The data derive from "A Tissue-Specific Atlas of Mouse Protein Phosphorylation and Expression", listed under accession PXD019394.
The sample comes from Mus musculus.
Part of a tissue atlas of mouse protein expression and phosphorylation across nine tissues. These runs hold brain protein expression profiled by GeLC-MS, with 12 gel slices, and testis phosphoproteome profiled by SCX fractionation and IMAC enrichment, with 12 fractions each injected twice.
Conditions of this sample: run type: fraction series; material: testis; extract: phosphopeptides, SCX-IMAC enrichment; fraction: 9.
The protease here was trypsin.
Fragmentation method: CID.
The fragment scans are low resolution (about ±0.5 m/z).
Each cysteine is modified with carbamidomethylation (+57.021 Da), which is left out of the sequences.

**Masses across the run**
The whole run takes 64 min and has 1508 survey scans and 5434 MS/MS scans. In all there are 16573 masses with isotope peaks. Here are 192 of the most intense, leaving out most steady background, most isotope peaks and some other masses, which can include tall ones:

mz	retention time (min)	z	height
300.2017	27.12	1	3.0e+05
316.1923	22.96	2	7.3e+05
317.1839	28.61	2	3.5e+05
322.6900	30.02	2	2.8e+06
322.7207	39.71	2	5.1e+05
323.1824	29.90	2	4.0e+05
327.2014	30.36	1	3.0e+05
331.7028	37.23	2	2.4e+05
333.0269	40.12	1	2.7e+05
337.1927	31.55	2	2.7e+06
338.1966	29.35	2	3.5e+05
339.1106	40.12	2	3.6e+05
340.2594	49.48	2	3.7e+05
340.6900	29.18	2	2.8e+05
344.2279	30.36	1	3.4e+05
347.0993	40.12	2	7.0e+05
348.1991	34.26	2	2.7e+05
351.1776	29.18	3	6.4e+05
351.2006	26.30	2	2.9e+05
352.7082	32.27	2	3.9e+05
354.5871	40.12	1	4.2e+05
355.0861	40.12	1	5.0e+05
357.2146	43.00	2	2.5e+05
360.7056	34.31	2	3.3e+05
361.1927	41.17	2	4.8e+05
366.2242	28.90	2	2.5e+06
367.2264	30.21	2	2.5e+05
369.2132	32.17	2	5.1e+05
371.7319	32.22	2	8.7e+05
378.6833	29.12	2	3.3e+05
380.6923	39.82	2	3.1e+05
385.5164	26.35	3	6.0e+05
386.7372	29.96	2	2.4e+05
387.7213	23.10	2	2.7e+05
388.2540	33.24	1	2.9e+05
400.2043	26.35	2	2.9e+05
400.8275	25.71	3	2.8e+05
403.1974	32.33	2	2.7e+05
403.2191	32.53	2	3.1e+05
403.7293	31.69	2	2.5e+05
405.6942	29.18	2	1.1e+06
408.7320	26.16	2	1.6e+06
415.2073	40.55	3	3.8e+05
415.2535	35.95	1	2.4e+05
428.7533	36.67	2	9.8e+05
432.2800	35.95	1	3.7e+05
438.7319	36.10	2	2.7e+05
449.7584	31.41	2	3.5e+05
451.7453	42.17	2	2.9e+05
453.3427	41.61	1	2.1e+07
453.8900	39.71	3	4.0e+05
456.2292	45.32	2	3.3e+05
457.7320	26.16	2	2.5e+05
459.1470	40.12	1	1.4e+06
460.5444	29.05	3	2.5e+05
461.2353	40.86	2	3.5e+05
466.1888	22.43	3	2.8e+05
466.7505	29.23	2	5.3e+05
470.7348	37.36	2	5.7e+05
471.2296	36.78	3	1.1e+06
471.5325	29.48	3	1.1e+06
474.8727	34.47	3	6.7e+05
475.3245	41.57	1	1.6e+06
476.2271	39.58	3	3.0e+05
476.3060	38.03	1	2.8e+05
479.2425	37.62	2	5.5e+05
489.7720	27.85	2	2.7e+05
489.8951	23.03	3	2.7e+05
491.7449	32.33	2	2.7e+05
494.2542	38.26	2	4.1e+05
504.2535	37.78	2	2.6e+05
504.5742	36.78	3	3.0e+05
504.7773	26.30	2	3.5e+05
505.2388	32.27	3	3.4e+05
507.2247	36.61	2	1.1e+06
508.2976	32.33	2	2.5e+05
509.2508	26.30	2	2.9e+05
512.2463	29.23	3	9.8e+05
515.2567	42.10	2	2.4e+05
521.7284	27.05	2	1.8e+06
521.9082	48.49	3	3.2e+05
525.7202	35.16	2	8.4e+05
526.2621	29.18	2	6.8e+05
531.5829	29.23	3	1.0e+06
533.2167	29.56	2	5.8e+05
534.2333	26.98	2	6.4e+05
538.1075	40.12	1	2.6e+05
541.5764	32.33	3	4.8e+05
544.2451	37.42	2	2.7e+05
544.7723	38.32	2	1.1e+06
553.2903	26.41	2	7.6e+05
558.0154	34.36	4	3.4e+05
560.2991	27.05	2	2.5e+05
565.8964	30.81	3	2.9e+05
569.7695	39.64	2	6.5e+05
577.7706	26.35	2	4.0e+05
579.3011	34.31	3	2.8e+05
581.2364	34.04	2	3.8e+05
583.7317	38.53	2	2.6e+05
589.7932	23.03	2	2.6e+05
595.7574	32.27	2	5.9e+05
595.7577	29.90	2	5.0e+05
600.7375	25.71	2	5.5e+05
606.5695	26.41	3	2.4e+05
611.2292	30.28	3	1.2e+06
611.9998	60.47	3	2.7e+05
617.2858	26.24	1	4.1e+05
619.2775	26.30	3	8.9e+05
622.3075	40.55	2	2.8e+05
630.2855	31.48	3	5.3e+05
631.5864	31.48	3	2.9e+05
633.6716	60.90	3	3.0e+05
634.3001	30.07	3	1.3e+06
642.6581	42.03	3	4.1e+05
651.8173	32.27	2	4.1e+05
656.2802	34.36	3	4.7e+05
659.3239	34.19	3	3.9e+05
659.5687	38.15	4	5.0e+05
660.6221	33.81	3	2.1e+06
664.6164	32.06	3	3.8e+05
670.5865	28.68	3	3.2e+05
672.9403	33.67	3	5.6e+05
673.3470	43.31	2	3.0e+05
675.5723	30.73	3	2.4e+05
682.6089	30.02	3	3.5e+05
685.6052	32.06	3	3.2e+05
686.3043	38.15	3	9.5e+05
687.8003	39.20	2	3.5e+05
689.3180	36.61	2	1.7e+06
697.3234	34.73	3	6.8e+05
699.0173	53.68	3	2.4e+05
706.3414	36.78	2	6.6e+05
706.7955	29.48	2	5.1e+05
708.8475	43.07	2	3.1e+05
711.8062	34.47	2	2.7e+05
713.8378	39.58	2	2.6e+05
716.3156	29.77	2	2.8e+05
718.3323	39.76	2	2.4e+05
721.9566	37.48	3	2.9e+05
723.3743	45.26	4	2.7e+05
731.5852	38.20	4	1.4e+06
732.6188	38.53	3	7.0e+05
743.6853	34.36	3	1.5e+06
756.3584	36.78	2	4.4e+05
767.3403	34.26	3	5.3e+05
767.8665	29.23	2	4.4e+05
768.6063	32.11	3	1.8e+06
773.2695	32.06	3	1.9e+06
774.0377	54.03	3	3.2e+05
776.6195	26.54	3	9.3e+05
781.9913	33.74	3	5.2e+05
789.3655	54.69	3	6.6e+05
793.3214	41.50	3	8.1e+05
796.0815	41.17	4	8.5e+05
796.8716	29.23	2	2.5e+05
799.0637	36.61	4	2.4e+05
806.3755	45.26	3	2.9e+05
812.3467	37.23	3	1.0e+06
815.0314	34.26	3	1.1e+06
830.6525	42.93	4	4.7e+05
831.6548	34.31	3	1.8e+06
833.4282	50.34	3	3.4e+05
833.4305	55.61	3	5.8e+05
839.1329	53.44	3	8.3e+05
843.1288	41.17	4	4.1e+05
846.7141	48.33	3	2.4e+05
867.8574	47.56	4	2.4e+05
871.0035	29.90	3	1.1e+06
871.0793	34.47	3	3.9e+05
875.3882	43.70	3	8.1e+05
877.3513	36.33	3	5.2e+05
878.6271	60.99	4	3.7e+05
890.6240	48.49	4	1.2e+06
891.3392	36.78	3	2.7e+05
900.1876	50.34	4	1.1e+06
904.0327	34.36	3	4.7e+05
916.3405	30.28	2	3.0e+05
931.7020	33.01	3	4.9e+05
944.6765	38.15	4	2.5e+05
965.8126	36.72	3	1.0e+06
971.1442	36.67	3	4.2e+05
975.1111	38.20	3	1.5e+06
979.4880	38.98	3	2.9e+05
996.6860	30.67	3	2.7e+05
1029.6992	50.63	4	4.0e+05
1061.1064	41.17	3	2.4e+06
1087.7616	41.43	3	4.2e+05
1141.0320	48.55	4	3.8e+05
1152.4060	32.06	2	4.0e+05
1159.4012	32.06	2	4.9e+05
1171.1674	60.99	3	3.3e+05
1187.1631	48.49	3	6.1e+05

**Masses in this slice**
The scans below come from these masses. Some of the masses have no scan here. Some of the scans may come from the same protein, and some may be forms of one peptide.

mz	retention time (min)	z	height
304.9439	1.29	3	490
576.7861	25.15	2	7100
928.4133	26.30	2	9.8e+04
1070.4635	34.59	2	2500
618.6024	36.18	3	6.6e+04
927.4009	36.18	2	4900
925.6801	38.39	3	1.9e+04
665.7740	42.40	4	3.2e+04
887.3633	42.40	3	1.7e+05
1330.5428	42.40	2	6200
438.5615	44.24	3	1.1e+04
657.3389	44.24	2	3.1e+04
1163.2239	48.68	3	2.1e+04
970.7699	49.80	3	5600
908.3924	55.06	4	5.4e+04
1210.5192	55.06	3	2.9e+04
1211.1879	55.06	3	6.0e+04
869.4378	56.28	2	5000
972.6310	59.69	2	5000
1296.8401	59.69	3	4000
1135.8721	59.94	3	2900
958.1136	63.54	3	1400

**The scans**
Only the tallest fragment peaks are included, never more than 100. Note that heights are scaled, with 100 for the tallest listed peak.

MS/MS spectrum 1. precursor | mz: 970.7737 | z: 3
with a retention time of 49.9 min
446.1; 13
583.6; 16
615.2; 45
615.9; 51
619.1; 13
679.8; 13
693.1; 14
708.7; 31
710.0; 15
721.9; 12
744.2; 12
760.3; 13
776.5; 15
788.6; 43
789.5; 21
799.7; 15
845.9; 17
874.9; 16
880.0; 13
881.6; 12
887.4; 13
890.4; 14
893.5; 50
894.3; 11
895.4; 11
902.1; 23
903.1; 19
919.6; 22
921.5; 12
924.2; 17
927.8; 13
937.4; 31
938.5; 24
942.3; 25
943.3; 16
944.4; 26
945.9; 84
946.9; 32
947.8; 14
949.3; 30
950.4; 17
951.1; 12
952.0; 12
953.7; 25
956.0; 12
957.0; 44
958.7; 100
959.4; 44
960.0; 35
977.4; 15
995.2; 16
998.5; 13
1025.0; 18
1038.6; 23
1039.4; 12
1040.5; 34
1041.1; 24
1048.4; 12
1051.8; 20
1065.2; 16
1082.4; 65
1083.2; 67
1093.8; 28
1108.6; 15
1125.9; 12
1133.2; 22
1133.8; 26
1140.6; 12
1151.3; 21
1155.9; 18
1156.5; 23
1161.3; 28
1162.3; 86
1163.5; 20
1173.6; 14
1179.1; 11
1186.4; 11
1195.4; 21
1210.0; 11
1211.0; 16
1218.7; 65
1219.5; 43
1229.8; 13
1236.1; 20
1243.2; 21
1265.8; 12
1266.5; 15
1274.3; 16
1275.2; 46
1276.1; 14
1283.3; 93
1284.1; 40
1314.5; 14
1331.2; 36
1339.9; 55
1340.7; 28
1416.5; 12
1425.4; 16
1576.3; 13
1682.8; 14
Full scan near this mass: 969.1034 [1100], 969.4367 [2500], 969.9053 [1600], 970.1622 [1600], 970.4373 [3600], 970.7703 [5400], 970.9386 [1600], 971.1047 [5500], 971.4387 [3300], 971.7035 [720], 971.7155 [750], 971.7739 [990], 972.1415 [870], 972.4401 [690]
Proposed sequence: ACIENGTSCIDICGEP[Oxidation]QFLELMHAK via the M+1 peak
How sure: fair
Lower-ranked matches: ACIENGTSCIDICGEPQFLELM[Oxidation]HAK via the M+1 peak (speculative)
Source protein: Saccharopine dehydrogenase-like oxidoreductase (Sccpdh, Q8R127)
Assignments under the best match: 1229.8 y10, 708.7 y12++, 788.6 y13++, 958.7 y16++, 1133.2 y19++, 1218.7 y21++, 1283.3 y22++, 1339.9 y23++, 776.5 b14++, 893.5 y23+++ or y15-H2O++, 1082.4 y18++ or b19-H2O++

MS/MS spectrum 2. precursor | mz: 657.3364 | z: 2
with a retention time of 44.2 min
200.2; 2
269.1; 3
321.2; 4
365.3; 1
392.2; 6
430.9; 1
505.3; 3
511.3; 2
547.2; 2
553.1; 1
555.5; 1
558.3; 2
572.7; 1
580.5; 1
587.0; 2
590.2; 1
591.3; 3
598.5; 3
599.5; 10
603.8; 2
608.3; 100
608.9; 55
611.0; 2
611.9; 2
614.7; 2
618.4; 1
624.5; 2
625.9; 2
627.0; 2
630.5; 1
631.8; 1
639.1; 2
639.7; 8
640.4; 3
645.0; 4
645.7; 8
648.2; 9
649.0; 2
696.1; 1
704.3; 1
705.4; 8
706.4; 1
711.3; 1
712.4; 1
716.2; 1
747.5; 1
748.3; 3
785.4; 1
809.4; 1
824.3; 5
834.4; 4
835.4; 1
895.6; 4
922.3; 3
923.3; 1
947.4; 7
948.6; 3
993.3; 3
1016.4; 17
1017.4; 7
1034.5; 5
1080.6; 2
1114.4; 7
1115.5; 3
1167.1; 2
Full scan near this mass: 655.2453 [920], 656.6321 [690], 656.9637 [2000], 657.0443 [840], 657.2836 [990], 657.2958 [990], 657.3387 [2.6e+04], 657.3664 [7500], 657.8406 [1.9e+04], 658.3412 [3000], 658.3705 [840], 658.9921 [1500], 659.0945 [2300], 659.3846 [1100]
Proposed sequence: AKS[Phospho]LESLLASSK
How sure: firm
Lower-ranked matches: none close
Source protein: Inactive serine/threonine-protein kinase TEX14 (Tex14, Q7M6U3)
Assignments: 321.2 y3, 392.2 y4, 505.3 y5, 705.4 y7, 834.4 y8, 947.4 y9, 1114.4 y10, 200.2 b2, 922.3 b8, 993.3 b9, 1016.4 y10-H3PO4, 269.1 b3-H3PO4, 511.3 b5-H3PO4, 591.3 b5-H2O, 598.5 b6-H3PO4, 711.3 b7-H3PO4, 824.3 b8-H3PO4, 895.6 b9-H3PO4, 608.3 precursor-H3PO4++, 648.2 precursor-H2O++, 706.4 y7 iso1, 835.4 y8 iso1, 923.3 b8 iso1, 948.6 y9 iso1, 1017.4 y10-H3PO4 iso1, 1115.5 y10 iso1

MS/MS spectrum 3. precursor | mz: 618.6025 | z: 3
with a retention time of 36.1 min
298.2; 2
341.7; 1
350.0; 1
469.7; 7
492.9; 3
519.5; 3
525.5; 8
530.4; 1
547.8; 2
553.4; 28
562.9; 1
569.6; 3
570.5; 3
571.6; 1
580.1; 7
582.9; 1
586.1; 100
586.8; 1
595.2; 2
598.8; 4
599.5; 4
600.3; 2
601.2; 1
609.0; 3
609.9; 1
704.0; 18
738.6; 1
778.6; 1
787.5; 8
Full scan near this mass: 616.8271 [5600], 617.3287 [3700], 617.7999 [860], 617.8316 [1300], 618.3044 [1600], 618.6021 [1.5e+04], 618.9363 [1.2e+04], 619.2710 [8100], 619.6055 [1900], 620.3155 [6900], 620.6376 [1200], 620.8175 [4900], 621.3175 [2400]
Proposed sequence: S[Phospho]LS[Phospho]PLGGRDESPVSHR
How sure: good
Lower-ranked matches: none close
Source protein: Cyclin-dependent kinase 13 (Cdk13, Q69ZA1)
Assignments: 598.8 y11++, 704.0 y13++, 469.7 y13+++, 787.5 y14++, 525.5 y14+++, 586.1 precursor-H3PO4+++

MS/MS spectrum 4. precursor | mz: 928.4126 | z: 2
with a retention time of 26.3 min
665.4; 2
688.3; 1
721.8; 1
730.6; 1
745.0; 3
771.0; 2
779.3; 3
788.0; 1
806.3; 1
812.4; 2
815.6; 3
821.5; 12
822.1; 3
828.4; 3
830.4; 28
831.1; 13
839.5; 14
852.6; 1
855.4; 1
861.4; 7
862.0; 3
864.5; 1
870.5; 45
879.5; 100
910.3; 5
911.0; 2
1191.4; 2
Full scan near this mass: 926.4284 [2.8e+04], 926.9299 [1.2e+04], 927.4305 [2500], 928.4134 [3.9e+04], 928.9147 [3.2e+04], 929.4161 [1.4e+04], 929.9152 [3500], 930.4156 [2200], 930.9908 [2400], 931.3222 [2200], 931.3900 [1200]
Proposed sequence: LSS[Phospho]LRASTS[Phospho]KSESSQK
How sure: speculative
Lower-ranked matches: LSS[Phospho]LRAS[Phospho]TSKSESSQK (speculative); LSS[Phospho]LRAST[Phospho]SKSESSQK (speculative); LSSLRAS[Phospho]TS[Phospho]KSESSQK (speculative)
Source protein: Small ribosomal subunit protein eS6 (Rps6, P62754), if the peptide is right
Assignments under the best match: 745.0 y13++, 828.4 y14++, 779.3 y14-H3PO4++, 879.5 precursor-H3PO4++

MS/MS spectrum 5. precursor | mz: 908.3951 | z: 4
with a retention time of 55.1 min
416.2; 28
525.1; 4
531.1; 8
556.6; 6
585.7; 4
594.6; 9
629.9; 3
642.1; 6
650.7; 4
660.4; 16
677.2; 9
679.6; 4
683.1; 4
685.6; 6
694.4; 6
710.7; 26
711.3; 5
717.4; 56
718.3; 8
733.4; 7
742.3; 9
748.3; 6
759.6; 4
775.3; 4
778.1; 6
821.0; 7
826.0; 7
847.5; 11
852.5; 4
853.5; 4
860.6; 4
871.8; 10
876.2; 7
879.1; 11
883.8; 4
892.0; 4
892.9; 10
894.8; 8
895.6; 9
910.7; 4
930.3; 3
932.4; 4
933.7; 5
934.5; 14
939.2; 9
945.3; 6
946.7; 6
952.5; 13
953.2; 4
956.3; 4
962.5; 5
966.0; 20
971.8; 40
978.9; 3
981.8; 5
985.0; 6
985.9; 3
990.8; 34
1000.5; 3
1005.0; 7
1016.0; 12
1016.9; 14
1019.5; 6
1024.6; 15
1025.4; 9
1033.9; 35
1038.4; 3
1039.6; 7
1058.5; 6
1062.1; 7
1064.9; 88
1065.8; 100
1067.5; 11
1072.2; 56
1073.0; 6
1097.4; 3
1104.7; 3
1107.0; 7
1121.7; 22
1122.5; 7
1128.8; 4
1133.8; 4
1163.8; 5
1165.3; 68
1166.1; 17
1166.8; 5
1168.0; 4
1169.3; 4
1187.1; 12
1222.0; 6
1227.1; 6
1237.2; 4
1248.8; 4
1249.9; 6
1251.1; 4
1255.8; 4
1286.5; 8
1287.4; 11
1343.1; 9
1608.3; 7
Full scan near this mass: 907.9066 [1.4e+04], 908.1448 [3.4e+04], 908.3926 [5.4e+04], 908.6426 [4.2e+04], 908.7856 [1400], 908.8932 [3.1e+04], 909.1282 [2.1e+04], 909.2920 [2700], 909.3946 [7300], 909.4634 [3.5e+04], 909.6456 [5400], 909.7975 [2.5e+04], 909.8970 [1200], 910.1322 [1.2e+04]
Proposed sequence: GKDETDS[Phospho]PTVHLGLDS[Phospho]DSESELVIDLGEDPSGR via the M+1 peak
How sure: speculative
Lower-ranked matches: GKDETDS[Phospho]PTVHLGLDSDS[Phospho]ESELVIDLGEDPSGR via the M+1 peak (speculative); GKDETDSPTVHLGLDS[Phospho]DS[Phospho]ESELVIDLGEDPSGR via the M+1 peak (speculative); GKDETDS[Phospho]PTVHLGLDSDSES[Phospho]ELVIDLGEDPSGR via the M+1 peak (speculative)
Source protein: Protein kinase C binding protein 1 (Zmynd8, Q80Y82), if the peptide is right
Assignments under the best match: 416.2 y4, 660.4 y6, 717.4 y7, 1058.5 y10, 1286.5 b23++, 1343.1 b24++, 971.8 b26+++, 990.8 b27+++, 939.2 b26-H3PO4+++, 1033.9 y28+++ or b28+++, 718.3 y7 iso1

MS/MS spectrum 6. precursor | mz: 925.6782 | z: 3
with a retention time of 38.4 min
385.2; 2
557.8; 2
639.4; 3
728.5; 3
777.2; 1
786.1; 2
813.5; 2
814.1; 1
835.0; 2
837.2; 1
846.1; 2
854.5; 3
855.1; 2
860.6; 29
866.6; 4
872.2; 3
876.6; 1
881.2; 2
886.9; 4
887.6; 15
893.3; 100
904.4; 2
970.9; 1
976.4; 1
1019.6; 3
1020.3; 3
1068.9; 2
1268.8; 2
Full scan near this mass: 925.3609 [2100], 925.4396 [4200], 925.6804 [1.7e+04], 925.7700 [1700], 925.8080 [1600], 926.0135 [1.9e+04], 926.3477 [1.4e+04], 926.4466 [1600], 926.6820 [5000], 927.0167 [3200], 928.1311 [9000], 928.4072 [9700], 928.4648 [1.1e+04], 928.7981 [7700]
Proposed sequence: [Gln->pyro-Glu]-QKFHDS[Phospho]EGDDT[Phospho]EETEDYRQFR
How sure: fair
Lower-ranked matches: [Gln->pyro-Glu]-QKFHDS[Phospho]EGDDTEET[Phospho]EDYRQFR (speculative)
Source protein: Bcl-2-associated transcription factor 1 (Bclaf1, Q8K019)
Assignments under the best match: 385.2 y5++, 1068.9 y16++, 639.4 b5, 866.6 y6-H2O, 728.5 y11-H3PO4++, 872.2 y14-H3PO4++, 1020.3 y16-H3PO4++, 893.3 precursor-H3PO4+++

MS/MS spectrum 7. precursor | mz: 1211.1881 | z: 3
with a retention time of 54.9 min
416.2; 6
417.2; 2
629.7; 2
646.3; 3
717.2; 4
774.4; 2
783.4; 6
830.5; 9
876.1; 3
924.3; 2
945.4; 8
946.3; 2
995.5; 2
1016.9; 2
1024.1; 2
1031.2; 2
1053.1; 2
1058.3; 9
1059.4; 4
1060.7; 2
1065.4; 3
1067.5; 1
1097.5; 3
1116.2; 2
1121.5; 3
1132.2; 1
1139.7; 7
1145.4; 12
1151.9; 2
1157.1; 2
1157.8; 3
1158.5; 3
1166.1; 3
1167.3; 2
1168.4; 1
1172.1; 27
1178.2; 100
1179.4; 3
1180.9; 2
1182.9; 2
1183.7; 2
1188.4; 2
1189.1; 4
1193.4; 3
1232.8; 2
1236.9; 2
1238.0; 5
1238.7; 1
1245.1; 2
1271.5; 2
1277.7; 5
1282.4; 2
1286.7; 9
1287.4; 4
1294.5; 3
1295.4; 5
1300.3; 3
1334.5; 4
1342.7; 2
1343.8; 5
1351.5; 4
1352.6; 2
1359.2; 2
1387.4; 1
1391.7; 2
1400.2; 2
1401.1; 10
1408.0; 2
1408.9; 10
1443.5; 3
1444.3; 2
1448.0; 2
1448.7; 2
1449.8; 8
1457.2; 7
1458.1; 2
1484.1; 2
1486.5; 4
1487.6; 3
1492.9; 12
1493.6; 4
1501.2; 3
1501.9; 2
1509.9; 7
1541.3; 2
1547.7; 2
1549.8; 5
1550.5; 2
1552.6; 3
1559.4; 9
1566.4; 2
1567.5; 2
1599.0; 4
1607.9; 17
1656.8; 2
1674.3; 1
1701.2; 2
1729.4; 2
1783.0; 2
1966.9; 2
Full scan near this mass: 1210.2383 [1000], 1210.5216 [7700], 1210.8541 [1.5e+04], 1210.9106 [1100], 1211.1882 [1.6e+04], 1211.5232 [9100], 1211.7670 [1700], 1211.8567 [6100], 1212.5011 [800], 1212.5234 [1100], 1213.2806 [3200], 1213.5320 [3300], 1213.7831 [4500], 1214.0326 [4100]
Proposed sequence: GKDETDS[Phospho]PTVHLGLDSDS[Phospho]ESELVIDLGEDPSGR via the M+2 peak
How sure: speculative
Lower-ranked matches: GKDETDS[Phospho]PTVHLGLDSDSES[Phospho]ELVIDLGEDPSGR via the M+2 peak (speculative); GKDETDSPTVHLGLDS[Phospho]DS[Phospho]ESELVIDLGEDPSGR via the M+2 peak (speculative); GKDETDS[Phospho]PTVHLGLDS[Phospho]DSESELVIDLGEDPSGR via the M+2 peak (speculative)
Source protein: Protein kinase C binding protein 1 (Zmynd8, Q80Y82), if the peptide is right
Assignments under the best match: 416.2 y4, 830.5 y8, 945.4 y9, 1486.5 y14, 1492.9 y27++, 646.3 b6, 924.3 b17++, 1236.9 b22++, 1286.7 b23++, 1457.2 b26++, 1607.9 b29++, 1547.7 b15-H3PO4, 1058.3 y10 or y20-H3PO4++, 1178.2 precursor-H3PO4+++, 417.2 y4 iso1, 946.3 y9 iso1, 1487.6 y14 iso1

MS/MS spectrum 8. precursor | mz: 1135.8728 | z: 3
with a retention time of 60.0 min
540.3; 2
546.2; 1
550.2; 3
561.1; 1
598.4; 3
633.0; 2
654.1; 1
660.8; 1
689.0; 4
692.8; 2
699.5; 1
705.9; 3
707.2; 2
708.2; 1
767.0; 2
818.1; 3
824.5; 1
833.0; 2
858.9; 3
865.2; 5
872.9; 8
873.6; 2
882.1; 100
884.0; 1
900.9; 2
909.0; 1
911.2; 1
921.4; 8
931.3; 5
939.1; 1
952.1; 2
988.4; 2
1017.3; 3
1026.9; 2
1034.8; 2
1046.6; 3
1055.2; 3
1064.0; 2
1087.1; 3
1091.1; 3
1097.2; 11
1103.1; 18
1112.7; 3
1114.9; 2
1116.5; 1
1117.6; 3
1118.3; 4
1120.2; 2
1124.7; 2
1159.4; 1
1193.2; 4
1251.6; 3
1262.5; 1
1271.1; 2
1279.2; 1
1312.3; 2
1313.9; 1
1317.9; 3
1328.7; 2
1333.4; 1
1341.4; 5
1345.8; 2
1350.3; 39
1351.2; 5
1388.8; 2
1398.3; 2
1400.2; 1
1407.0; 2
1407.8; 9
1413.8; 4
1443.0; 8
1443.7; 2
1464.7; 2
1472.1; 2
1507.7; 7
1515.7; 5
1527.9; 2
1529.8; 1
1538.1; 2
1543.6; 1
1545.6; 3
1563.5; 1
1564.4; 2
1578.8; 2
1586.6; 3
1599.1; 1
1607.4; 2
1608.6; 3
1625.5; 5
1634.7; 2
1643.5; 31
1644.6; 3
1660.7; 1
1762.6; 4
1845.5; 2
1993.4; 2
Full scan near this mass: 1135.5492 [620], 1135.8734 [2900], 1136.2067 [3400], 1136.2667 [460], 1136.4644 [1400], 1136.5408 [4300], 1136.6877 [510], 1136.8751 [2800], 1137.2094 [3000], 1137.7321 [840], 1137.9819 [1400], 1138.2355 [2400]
Proposed sequence: AHS[Phospho]SSSLDSQSFVMVPPTDEVAQNLHTLISK
How sure: fair
Lower-ranked matches: AHSS[Phospho]SSLDSQSFVMVPPTDEVAQNLHTLISK (speculative); AHSSS[Phospho]SLDSQSFVMVPPTDEVAQNLHTLISK (speculative); AHSSSS[Phospho]LDSQSFVMVPPTDEVAQNLHTLISK (speculative)
Source protein: Spatacsin (Spg11, Q3UHA3)
Assignments under the best match: 1124.7 y10, 1762.6 y16, 882.1 y16++, 931.3 y17++, 1046.6 y19++, 1120.2 y20++, 1472.1 y27++, 1515.7 y28++, 865.2 b8, 1643.5 b15, 1586.6 b29++, 872.9 y16-H2O++, 1545.6 b15-H3PO4, 1625.5 b15-H2O, 921.4 b18-H3PO4++, 1464.7 b27-H2O++, 1103.1 precursor-H3PO4+++, 1644.6 b15 iso1

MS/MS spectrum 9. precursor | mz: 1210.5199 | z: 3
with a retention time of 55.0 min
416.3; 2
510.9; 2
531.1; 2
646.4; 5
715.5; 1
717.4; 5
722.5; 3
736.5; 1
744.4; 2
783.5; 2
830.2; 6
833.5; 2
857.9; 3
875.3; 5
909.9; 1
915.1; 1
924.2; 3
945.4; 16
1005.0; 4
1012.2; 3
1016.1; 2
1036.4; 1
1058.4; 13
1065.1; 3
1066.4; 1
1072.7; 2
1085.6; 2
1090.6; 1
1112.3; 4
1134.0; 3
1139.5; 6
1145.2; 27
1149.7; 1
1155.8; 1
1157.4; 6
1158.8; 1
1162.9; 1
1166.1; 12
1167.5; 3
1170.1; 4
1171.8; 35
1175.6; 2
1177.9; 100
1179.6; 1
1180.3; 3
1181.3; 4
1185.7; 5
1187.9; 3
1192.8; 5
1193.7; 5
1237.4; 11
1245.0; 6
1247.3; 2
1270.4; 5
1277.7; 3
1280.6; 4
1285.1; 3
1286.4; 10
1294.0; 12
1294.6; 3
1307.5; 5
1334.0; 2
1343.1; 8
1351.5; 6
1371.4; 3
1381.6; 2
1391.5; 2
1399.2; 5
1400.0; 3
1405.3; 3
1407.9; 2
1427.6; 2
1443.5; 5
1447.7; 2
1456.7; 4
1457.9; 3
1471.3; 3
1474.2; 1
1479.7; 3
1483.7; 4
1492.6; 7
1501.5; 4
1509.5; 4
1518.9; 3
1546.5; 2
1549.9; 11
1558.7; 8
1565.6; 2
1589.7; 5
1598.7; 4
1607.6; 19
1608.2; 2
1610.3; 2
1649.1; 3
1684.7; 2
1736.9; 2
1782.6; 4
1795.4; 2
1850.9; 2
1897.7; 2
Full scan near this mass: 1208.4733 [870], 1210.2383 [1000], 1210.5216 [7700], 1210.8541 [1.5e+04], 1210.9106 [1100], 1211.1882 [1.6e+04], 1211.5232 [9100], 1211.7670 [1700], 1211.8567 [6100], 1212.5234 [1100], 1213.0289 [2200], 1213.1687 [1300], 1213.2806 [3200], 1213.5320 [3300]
Proposed sequence: GKDETDSPTVHLGLDS[Phospho]DS[Phospho]ESELVIDLGEDPSGR
How sure: tentative
Lower-ranked matches: GKDETDSPTVHLGLDS[Phospho]DSES[Phospho]ELVIDLGEDPSGR (speculative); GKDETDS[Phospho]PTVHLGLDSDS[Phospho]ESELVIDLGEDPSGR (speculative); GKDETDS[Phospho]PTVHLGLDSDSES[Phospho]ELVIDLGEDPSGR (speculative)
Source protein: Protein kinase C binding protein 1 (Zmynd8, Q80Y82)
Assignments under the best match: 945.4 y9, 1058.4 y10, 1157.4 y11, 1270.4 y12, 1782.6 y16, 1897.7 y17, 1492.6 y27++, 1167.5 b11, 1280.6 b12, 924.2 b17++, 1180.3 b21++, 1286.4 b23++, 1343.1 b24++, 1607.6 b29++, 1381.6 y13-H2O, 1684.7 y16-H3PO4, 1443.5 y27-H3PO4++, 875.3 b17-H3PO4++, 1187.9 b22-H3PO4++, 1294.0 b24-H3PO4++, 1407.9 b26-H3PO4++, 1558.7 b29-H3PO4++, 1171.8 b21-H2O++ or b21-NH3++, 1237.4 b23-H3PO4++ or b22++, 1549.9 y28++ or b28++, 1177.9 precursor-H3PO4+++

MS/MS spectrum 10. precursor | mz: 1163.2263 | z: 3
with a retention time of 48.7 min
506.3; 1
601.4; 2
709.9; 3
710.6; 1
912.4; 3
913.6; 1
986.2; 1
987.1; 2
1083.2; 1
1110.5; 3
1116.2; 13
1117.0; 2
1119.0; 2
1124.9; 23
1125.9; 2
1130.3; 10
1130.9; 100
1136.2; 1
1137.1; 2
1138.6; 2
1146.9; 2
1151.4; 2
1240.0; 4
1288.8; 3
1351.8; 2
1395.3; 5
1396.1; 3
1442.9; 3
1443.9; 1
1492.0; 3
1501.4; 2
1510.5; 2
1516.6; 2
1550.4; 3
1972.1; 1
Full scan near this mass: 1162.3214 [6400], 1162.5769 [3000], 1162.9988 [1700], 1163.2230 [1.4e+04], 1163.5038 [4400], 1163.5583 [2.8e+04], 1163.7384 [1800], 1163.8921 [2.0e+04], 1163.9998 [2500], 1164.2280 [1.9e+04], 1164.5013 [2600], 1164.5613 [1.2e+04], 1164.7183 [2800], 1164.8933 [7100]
Proposed sequence: [Acetyl]-SYGRPPPDVEGMTSLKVDNLTYRTS[Phospho]PDTLR
How sure: fair
Lower-ranked matches: [Acetyl]-SYGRPPPDVEGMTSLKVDNLT[Phospho]YRTSPDTLR (speculative); [Acetyl]-SYGRPPPDVEGMTSLKVDNLTYRT[Phospho]SPDTLR (speculative)
Source protein: Serine/arginine-rich splicing factor 2 (Srsf2, Q62093)
Assignments under the best match: 1288.8 y22++, 1492.0 y26++, 912.4 b8, 1550.4 b27++, 709.9 y12-H3PO4++, 1240.0 y22-H3PO4++, 1442.9 y26-H3PO4++, 1395.3 b25-H3PO4++, 1501.4 b27-H3PO4++, 1130.9 precursor-H3PO4+++

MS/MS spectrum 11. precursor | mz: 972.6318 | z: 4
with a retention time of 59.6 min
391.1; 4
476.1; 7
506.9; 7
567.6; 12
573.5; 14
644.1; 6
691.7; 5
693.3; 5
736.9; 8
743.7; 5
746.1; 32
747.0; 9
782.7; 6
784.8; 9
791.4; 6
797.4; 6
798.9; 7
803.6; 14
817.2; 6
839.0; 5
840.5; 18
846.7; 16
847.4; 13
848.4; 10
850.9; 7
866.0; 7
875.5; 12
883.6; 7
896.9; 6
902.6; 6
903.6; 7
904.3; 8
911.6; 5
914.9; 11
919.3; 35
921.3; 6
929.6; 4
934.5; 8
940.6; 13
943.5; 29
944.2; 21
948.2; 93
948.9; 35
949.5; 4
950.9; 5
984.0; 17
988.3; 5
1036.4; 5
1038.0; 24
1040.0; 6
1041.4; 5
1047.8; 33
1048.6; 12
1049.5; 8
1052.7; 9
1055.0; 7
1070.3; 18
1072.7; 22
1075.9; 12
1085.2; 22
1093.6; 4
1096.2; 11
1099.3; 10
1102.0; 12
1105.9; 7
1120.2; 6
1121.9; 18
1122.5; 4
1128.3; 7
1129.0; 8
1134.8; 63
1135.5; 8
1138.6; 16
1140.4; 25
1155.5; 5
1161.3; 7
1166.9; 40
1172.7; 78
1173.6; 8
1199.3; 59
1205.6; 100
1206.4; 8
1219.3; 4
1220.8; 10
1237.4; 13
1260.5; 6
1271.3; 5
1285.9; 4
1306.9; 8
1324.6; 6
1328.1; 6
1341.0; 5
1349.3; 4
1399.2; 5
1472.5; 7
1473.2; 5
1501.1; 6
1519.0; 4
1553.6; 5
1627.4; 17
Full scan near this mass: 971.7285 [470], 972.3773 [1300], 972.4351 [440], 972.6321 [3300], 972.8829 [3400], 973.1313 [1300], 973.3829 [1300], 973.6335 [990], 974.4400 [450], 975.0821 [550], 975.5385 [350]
Proposed sequence: SWDSWS[Phospho]DS[Phospho]EEEFFECLSDTEDLKGNGQESGKK via the M+1 peak
How sure: speculative
Lower-ranked matches: S[Phospho]WDSWSDS[Phospho]EEEFFECLSDTEDLKGNGQESGKK via the M+1 peak (speculative); SWDS[Phospho]WSDS[Phospho]EEEFFECLSDTEDLKGNGQESGKK via the M+1 peak (speculative); S[Phospho]WDSWS[Phospho]DSEEEFFECLSDTEDLKGNGQESGKK via the M+1 peak (speculative)
Source protein: Rab3 GTPase-activating protein catalytic subunit (Rab3gap1, Q80UJ7), if the peptide is right
Assignments under the best match: 847.4 y8, 573.5 y11++, 746.1 y14++, 803.6 y15++, 846.7 y16++, 903.6 y17++, 1047.8 y19++, 1121.9 y20++, 1075.9 y27+++, 1166.9 y29+++, 476.1 b4, 944.2 b7, 1199.3 b18++, 1172.7 y30-H3PO4+++, 1271.3 b10-H3PO4, 1627.4 b12-H2O, 948.2 precursor-H3PO4++++

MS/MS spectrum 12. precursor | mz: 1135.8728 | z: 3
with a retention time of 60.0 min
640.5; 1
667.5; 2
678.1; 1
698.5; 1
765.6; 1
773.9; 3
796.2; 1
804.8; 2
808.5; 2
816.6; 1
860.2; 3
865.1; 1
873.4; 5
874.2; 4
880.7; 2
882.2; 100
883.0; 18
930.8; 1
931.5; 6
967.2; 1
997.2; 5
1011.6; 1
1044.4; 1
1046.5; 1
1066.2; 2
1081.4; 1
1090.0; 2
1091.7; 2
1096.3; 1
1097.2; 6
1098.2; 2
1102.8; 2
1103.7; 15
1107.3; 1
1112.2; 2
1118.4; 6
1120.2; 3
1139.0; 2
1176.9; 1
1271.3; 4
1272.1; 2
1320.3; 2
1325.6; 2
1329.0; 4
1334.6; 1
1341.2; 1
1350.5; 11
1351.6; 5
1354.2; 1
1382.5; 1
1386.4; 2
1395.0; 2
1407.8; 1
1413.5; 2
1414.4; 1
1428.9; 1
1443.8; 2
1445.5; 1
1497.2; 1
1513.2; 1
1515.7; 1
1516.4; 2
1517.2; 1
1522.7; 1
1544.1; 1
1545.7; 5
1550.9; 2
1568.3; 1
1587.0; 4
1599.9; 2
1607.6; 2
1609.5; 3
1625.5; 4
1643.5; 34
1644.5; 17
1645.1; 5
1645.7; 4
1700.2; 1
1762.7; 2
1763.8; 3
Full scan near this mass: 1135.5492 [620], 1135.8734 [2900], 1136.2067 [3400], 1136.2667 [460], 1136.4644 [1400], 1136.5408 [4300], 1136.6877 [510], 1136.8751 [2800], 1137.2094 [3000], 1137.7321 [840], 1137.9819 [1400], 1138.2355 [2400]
Proposed sequence: AHS[Phospho]SSSLDSQSFVMVPPTDEVAQNLHTLISK
How sure: tentative
Lower-ranked matches: AHSS[Phospho]SSLDSQSFVMVPPTDEVAQNLHTLISK (speculative); AHSSS[Phospho]SLDSQSFVMVPPTDEVAQNLHTLISK (speculative); AHSSSS[Phospho]LDSQSFVMVPPTDEVAQNLHTLISK (speculative)
Source protein: Spatacsin (Spg11, Q3UHA3)
Assignments under the best match: 882.2 y16++, 931.5 y17++, 997.2 y18++, 1120.2 y20++, 1271.3 y23++, 1329.0 y24++, 1413.5 b13, 1643.5 b15, 1587.0 b29++, 1545.7 b15-H3PO4, 1414.4 b13 iso1, 1644.5 b15 iso1

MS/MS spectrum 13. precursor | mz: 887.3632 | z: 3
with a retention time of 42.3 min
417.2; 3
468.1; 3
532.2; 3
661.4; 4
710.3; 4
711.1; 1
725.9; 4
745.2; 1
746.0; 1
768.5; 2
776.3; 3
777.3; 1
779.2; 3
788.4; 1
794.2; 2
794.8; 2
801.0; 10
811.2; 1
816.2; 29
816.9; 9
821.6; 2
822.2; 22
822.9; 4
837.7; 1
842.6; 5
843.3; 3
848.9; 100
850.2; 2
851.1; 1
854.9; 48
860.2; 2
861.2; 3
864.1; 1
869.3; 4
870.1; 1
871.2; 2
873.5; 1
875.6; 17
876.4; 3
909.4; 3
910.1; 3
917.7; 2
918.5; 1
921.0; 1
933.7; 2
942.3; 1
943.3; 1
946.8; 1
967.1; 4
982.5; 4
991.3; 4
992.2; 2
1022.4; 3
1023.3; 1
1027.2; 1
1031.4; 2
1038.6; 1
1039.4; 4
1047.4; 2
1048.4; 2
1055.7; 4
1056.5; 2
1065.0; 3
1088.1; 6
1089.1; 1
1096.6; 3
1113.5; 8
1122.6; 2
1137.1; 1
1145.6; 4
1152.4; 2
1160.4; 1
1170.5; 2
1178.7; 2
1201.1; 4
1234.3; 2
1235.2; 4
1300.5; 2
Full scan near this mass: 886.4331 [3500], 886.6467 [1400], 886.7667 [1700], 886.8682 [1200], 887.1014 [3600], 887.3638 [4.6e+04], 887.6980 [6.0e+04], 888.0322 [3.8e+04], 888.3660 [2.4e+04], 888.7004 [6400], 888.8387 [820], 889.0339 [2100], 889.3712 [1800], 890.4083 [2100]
Proposed sequence: EIQDLEDTERAHS[Phospho]S[Phospho]LDEDLER
How sure: good
Lower-ranked matches: EIQDLEDT[Phospho]ERAHS[Phospho]SLDEDLER (speculative)
Source protein: Inactive serine/threonine-protein kinase TEX14 (Tex14, Q7M6U3)
Assignments under the best match: 417.2 y3, 532.2 y4, 661.4 y5, 776.3 y6, 909.4 y14++, 967.1 y15++, 1031.4 y16++, 1088.1 y17++, 1145.6 y18++, 843.3 b7, 1065.0 b17++, 982.5 y16-H3PO4++, 1096.6 y18-H3PO4++, 801.0 y19-H2O+++ or y19-NH3+++, 854.9 precursor-H3PO4+++, 777.3 y6 iso1

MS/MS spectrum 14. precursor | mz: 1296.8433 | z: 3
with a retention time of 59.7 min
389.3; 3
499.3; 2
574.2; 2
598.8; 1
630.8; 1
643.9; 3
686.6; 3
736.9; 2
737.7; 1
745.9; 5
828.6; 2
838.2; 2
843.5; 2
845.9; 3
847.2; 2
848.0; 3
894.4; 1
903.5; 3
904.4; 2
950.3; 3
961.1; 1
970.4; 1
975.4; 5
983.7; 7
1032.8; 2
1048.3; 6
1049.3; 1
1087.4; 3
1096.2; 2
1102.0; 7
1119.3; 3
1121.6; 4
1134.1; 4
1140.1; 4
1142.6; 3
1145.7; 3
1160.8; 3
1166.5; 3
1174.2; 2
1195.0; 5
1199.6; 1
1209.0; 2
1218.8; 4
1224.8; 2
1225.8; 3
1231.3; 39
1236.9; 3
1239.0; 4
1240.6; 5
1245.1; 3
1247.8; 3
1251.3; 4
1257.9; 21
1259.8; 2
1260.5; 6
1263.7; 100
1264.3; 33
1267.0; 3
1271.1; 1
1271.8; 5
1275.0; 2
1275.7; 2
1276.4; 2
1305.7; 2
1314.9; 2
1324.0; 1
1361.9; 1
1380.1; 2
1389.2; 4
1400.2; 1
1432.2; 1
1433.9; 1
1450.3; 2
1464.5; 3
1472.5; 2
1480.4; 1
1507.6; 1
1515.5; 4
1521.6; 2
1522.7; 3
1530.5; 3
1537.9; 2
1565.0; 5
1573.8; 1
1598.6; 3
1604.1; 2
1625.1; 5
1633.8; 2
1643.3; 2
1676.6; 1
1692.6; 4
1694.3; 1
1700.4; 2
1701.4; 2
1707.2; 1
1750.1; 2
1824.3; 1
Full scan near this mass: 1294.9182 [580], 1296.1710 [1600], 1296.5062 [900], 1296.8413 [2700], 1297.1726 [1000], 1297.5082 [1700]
Proposed sequence: SWDS[Phospho]WS[Phospho]DSEEEFFECLSDTEDLKGNGQESGKK via the M+2 peak
How sure: tentative
Lower-ranked matches: S[Phospho]WDSWS[Phospho]DSEEEFFECLSDTEDLKGNGQESGKK via the M+2 peak (speculative); S[Phospho]WDS[Phospho]WSDSEEEFFECLSDTEDLKGNGQESGKK via the M+2 peak (speculative); SWDS[Phospho]WSDS[Phospho]EEEFFECLSDTEDLKGNGQESGKK via the M+2 peak (speculative)
Source protein: Rab3 GTPase-activating protein catalytic subunit (Rab3gap1, Q80UJ7)
Assignments under the best match: 1145.7 y11, 1260.5 y12, 745.9 y14++, 903.5 y17++, 983.7 y18++, 1121.6 y20++, 1195.0 y21++, 1259.8 y22++, 1263.7 precursor-H3PO4+++

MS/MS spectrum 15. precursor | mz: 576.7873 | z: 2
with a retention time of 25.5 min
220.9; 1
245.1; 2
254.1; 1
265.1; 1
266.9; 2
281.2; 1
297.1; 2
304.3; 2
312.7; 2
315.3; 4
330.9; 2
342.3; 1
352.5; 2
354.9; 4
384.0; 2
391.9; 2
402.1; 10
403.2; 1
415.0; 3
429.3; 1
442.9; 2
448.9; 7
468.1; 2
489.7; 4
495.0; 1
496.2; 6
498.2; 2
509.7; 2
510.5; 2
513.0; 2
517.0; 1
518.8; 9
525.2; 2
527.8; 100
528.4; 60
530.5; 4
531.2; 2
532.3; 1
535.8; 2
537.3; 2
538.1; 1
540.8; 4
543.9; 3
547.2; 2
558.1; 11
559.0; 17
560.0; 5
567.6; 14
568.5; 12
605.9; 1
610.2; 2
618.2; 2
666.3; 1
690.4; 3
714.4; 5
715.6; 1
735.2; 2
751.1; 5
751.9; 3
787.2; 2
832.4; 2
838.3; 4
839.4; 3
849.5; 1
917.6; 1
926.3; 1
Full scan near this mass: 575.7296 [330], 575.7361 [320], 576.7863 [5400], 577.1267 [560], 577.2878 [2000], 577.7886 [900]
Proposed sequence: SALS[Phospho]PSKSPAK
How sure: fair
Lower-ranked matches: S[Phospho]ALSPSKSPAK (speculative)
Source protein: E3 SUMO-protein ligase RanBP2 (Ranbp2, Q9ERU9)
Assignments under the best match: 315.3 y3, 402.1 y4, 530.5 y5, 714.4 y7, 838.3 b8, 525.2 b6-H3PO4, 527.8 precursor-H3PO4++, 567.6 precursor-H2O++, 403.2 y4 iso1, 715.6 y7 iso1, 839.4 b8 iso1

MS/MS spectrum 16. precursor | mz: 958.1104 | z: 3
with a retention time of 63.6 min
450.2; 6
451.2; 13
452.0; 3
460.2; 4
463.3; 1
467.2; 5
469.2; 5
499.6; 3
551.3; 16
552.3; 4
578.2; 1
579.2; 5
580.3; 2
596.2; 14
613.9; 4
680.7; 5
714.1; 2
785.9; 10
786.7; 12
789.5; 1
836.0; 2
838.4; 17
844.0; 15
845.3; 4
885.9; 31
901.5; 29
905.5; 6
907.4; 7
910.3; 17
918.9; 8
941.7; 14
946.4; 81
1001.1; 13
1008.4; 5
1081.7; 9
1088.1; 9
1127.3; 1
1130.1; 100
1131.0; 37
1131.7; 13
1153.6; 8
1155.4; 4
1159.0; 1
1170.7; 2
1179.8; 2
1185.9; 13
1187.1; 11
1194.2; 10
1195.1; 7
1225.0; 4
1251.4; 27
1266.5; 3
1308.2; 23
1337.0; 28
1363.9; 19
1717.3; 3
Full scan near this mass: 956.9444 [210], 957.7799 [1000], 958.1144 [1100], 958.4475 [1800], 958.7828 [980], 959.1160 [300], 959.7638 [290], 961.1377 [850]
Proposed sequence: QAGNNQPFTLDDVQ[Deamidated]YMIFHTPFCK
How sure: speculative
Lower-ranked matches: QAGNNQPFTLDDVQYMIFHTPFCK via the M+1 peak (speculative); QAGN[Deamidated]NQPFTLDDVQYMIFHTPFCK (speculative); QAGNN[Deamidated]QPFTLDDVQYMIFHTPFCK (speculative)
Source protein: Hydroxymethylglutaryl-CoA synthase, mitochondrial (Hmgcs2, P54869), if the peptide is right
Assignments under the best match: 551.3 y4, 786.7 y12++, 844.0 y13++, 901.5 y14++, 1008.4 y16++, 1130.1 y18++, 1251.4 y20++, 1337.0 y22++, 885.9 y22-H2O+++, 467.2 b5-H2O, 596.2 b6-NH3, 1185.9 y19-H2O++ or y19-NH3++, 1363.9 b23++ or y23-H2O++, 552.3 y4 iso1

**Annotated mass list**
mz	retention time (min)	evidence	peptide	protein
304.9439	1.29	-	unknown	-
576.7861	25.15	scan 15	SALS[Phospho]PSKSPAK (site uncertain)	Ranbp2
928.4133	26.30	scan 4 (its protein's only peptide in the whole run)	LSS[Phospho]LRASTS[Phospho]KSESSQK (only a guess)	Rps6, if the peptide is right (rests on one peptide)
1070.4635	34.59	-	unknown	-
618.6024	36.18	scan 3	S[Phospho]LS[Phospho]PLGGRDESPVSHR	Cdk13
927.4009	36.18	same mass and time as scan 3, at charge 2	S[Phospho]LS[Phospho]PLGGRDESPVSHR	Cdk13
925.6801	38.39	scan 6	[Gln->pyro-Glu]-QKFHDS[Phospho]EGDDT[Phospho]EETEDYRQFR (site uncertain)	Bclaf1
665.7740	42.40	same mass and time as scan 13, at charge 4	EIQDLEDTERAHS[Phospho]S[Phospho]LDEDLER (site uncertain)	Tex14
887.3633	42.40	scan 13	EIQDLEDTERAHS[Phospho]S[Phospho]LDEDLER (site uncertain)	Tex14
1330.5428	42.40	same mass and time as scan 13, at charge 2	EIQDLEDTERAHS[Phospho]S[Phospho]LDEDLER (site uncertain)	Tex14
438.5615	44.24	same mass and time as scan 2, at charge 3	AKS[Phospho]LESLLASSK	Tex14
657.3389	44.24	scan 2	AKS[Phospho]LESLLASSK	Tex14
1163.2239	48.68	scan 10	[Acetyl]-SYGRPPPDVEGMTSLKVDNLTYRTS[Phospho]PDTLR (site uncertain)	Srsf2
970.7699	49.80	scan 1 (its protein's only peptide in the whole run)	ACIENGTSCIDICGEP[Oxidation]QFLELMHAK via the M+1 peak (site uncertain)	Sccpdh (rests on one peptide)
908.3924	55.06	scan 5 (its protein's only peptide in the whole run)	GKDETDS[Phospho]PTVHLGLDS[Phospho]DSESELVIDLGEDPSGR via the M+1 peak (only a guess)	Zmynd8, if the peptide is right (rests on one peptide)
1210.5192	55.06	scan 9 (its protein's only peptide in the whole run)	GKDETDSPTVHLGLDS[Phospho]DS[Phospho]ESELVIDLGEDPSGR (site uncertain)	Zmynd8 (rests on one peptide)
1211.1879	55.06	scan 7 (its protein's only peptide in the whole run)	GKDETDS[Phospho]PTVHLGLDSDS[Phospho]ESELVIDLGEDPSGR via the M+2 peak (only a guess)	Zmynd8, if the peptide is right (rests on one peptide)
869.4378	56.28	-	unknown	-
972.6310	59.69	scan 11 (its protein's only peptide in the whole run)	SWDSWS[Phospho]DS[Phospho]EEEFFECLSDTEDLKGNGQESGKK via the M+1 peak (only a guess)	Rab3gap1, if the peptide is right (rests on one peptide)
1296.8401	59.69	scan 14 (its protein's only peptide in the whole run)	SWDS[Phospho]WS[Phospho]DSEEEFFECLSDTEDLKGNGQESGKK via the M+2 peak (site uncertain)	Rab3gap1 (rests on one peptide)
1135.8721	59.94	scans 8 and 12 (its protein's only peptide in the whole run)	AHS[Phospho]SSSLDSQSFVMVPPTDEVAQNLHTLISK (site uncertain)	Spg11 (rests on one peptide)
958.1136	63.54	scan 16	QAGNNQPFTLDDVQ[Deamidated]YMIFHTPFCK (only a guess)	Hmgcs2, if the peptide is right

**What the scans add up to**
- Scans 2 and 13: 2 peptides of Inactive serine/threonine-protein kinase TEX14 (Tex14, Q7M6U3). These scans cover residues 1219-1230 and 1345-1365 of its 1450 residues.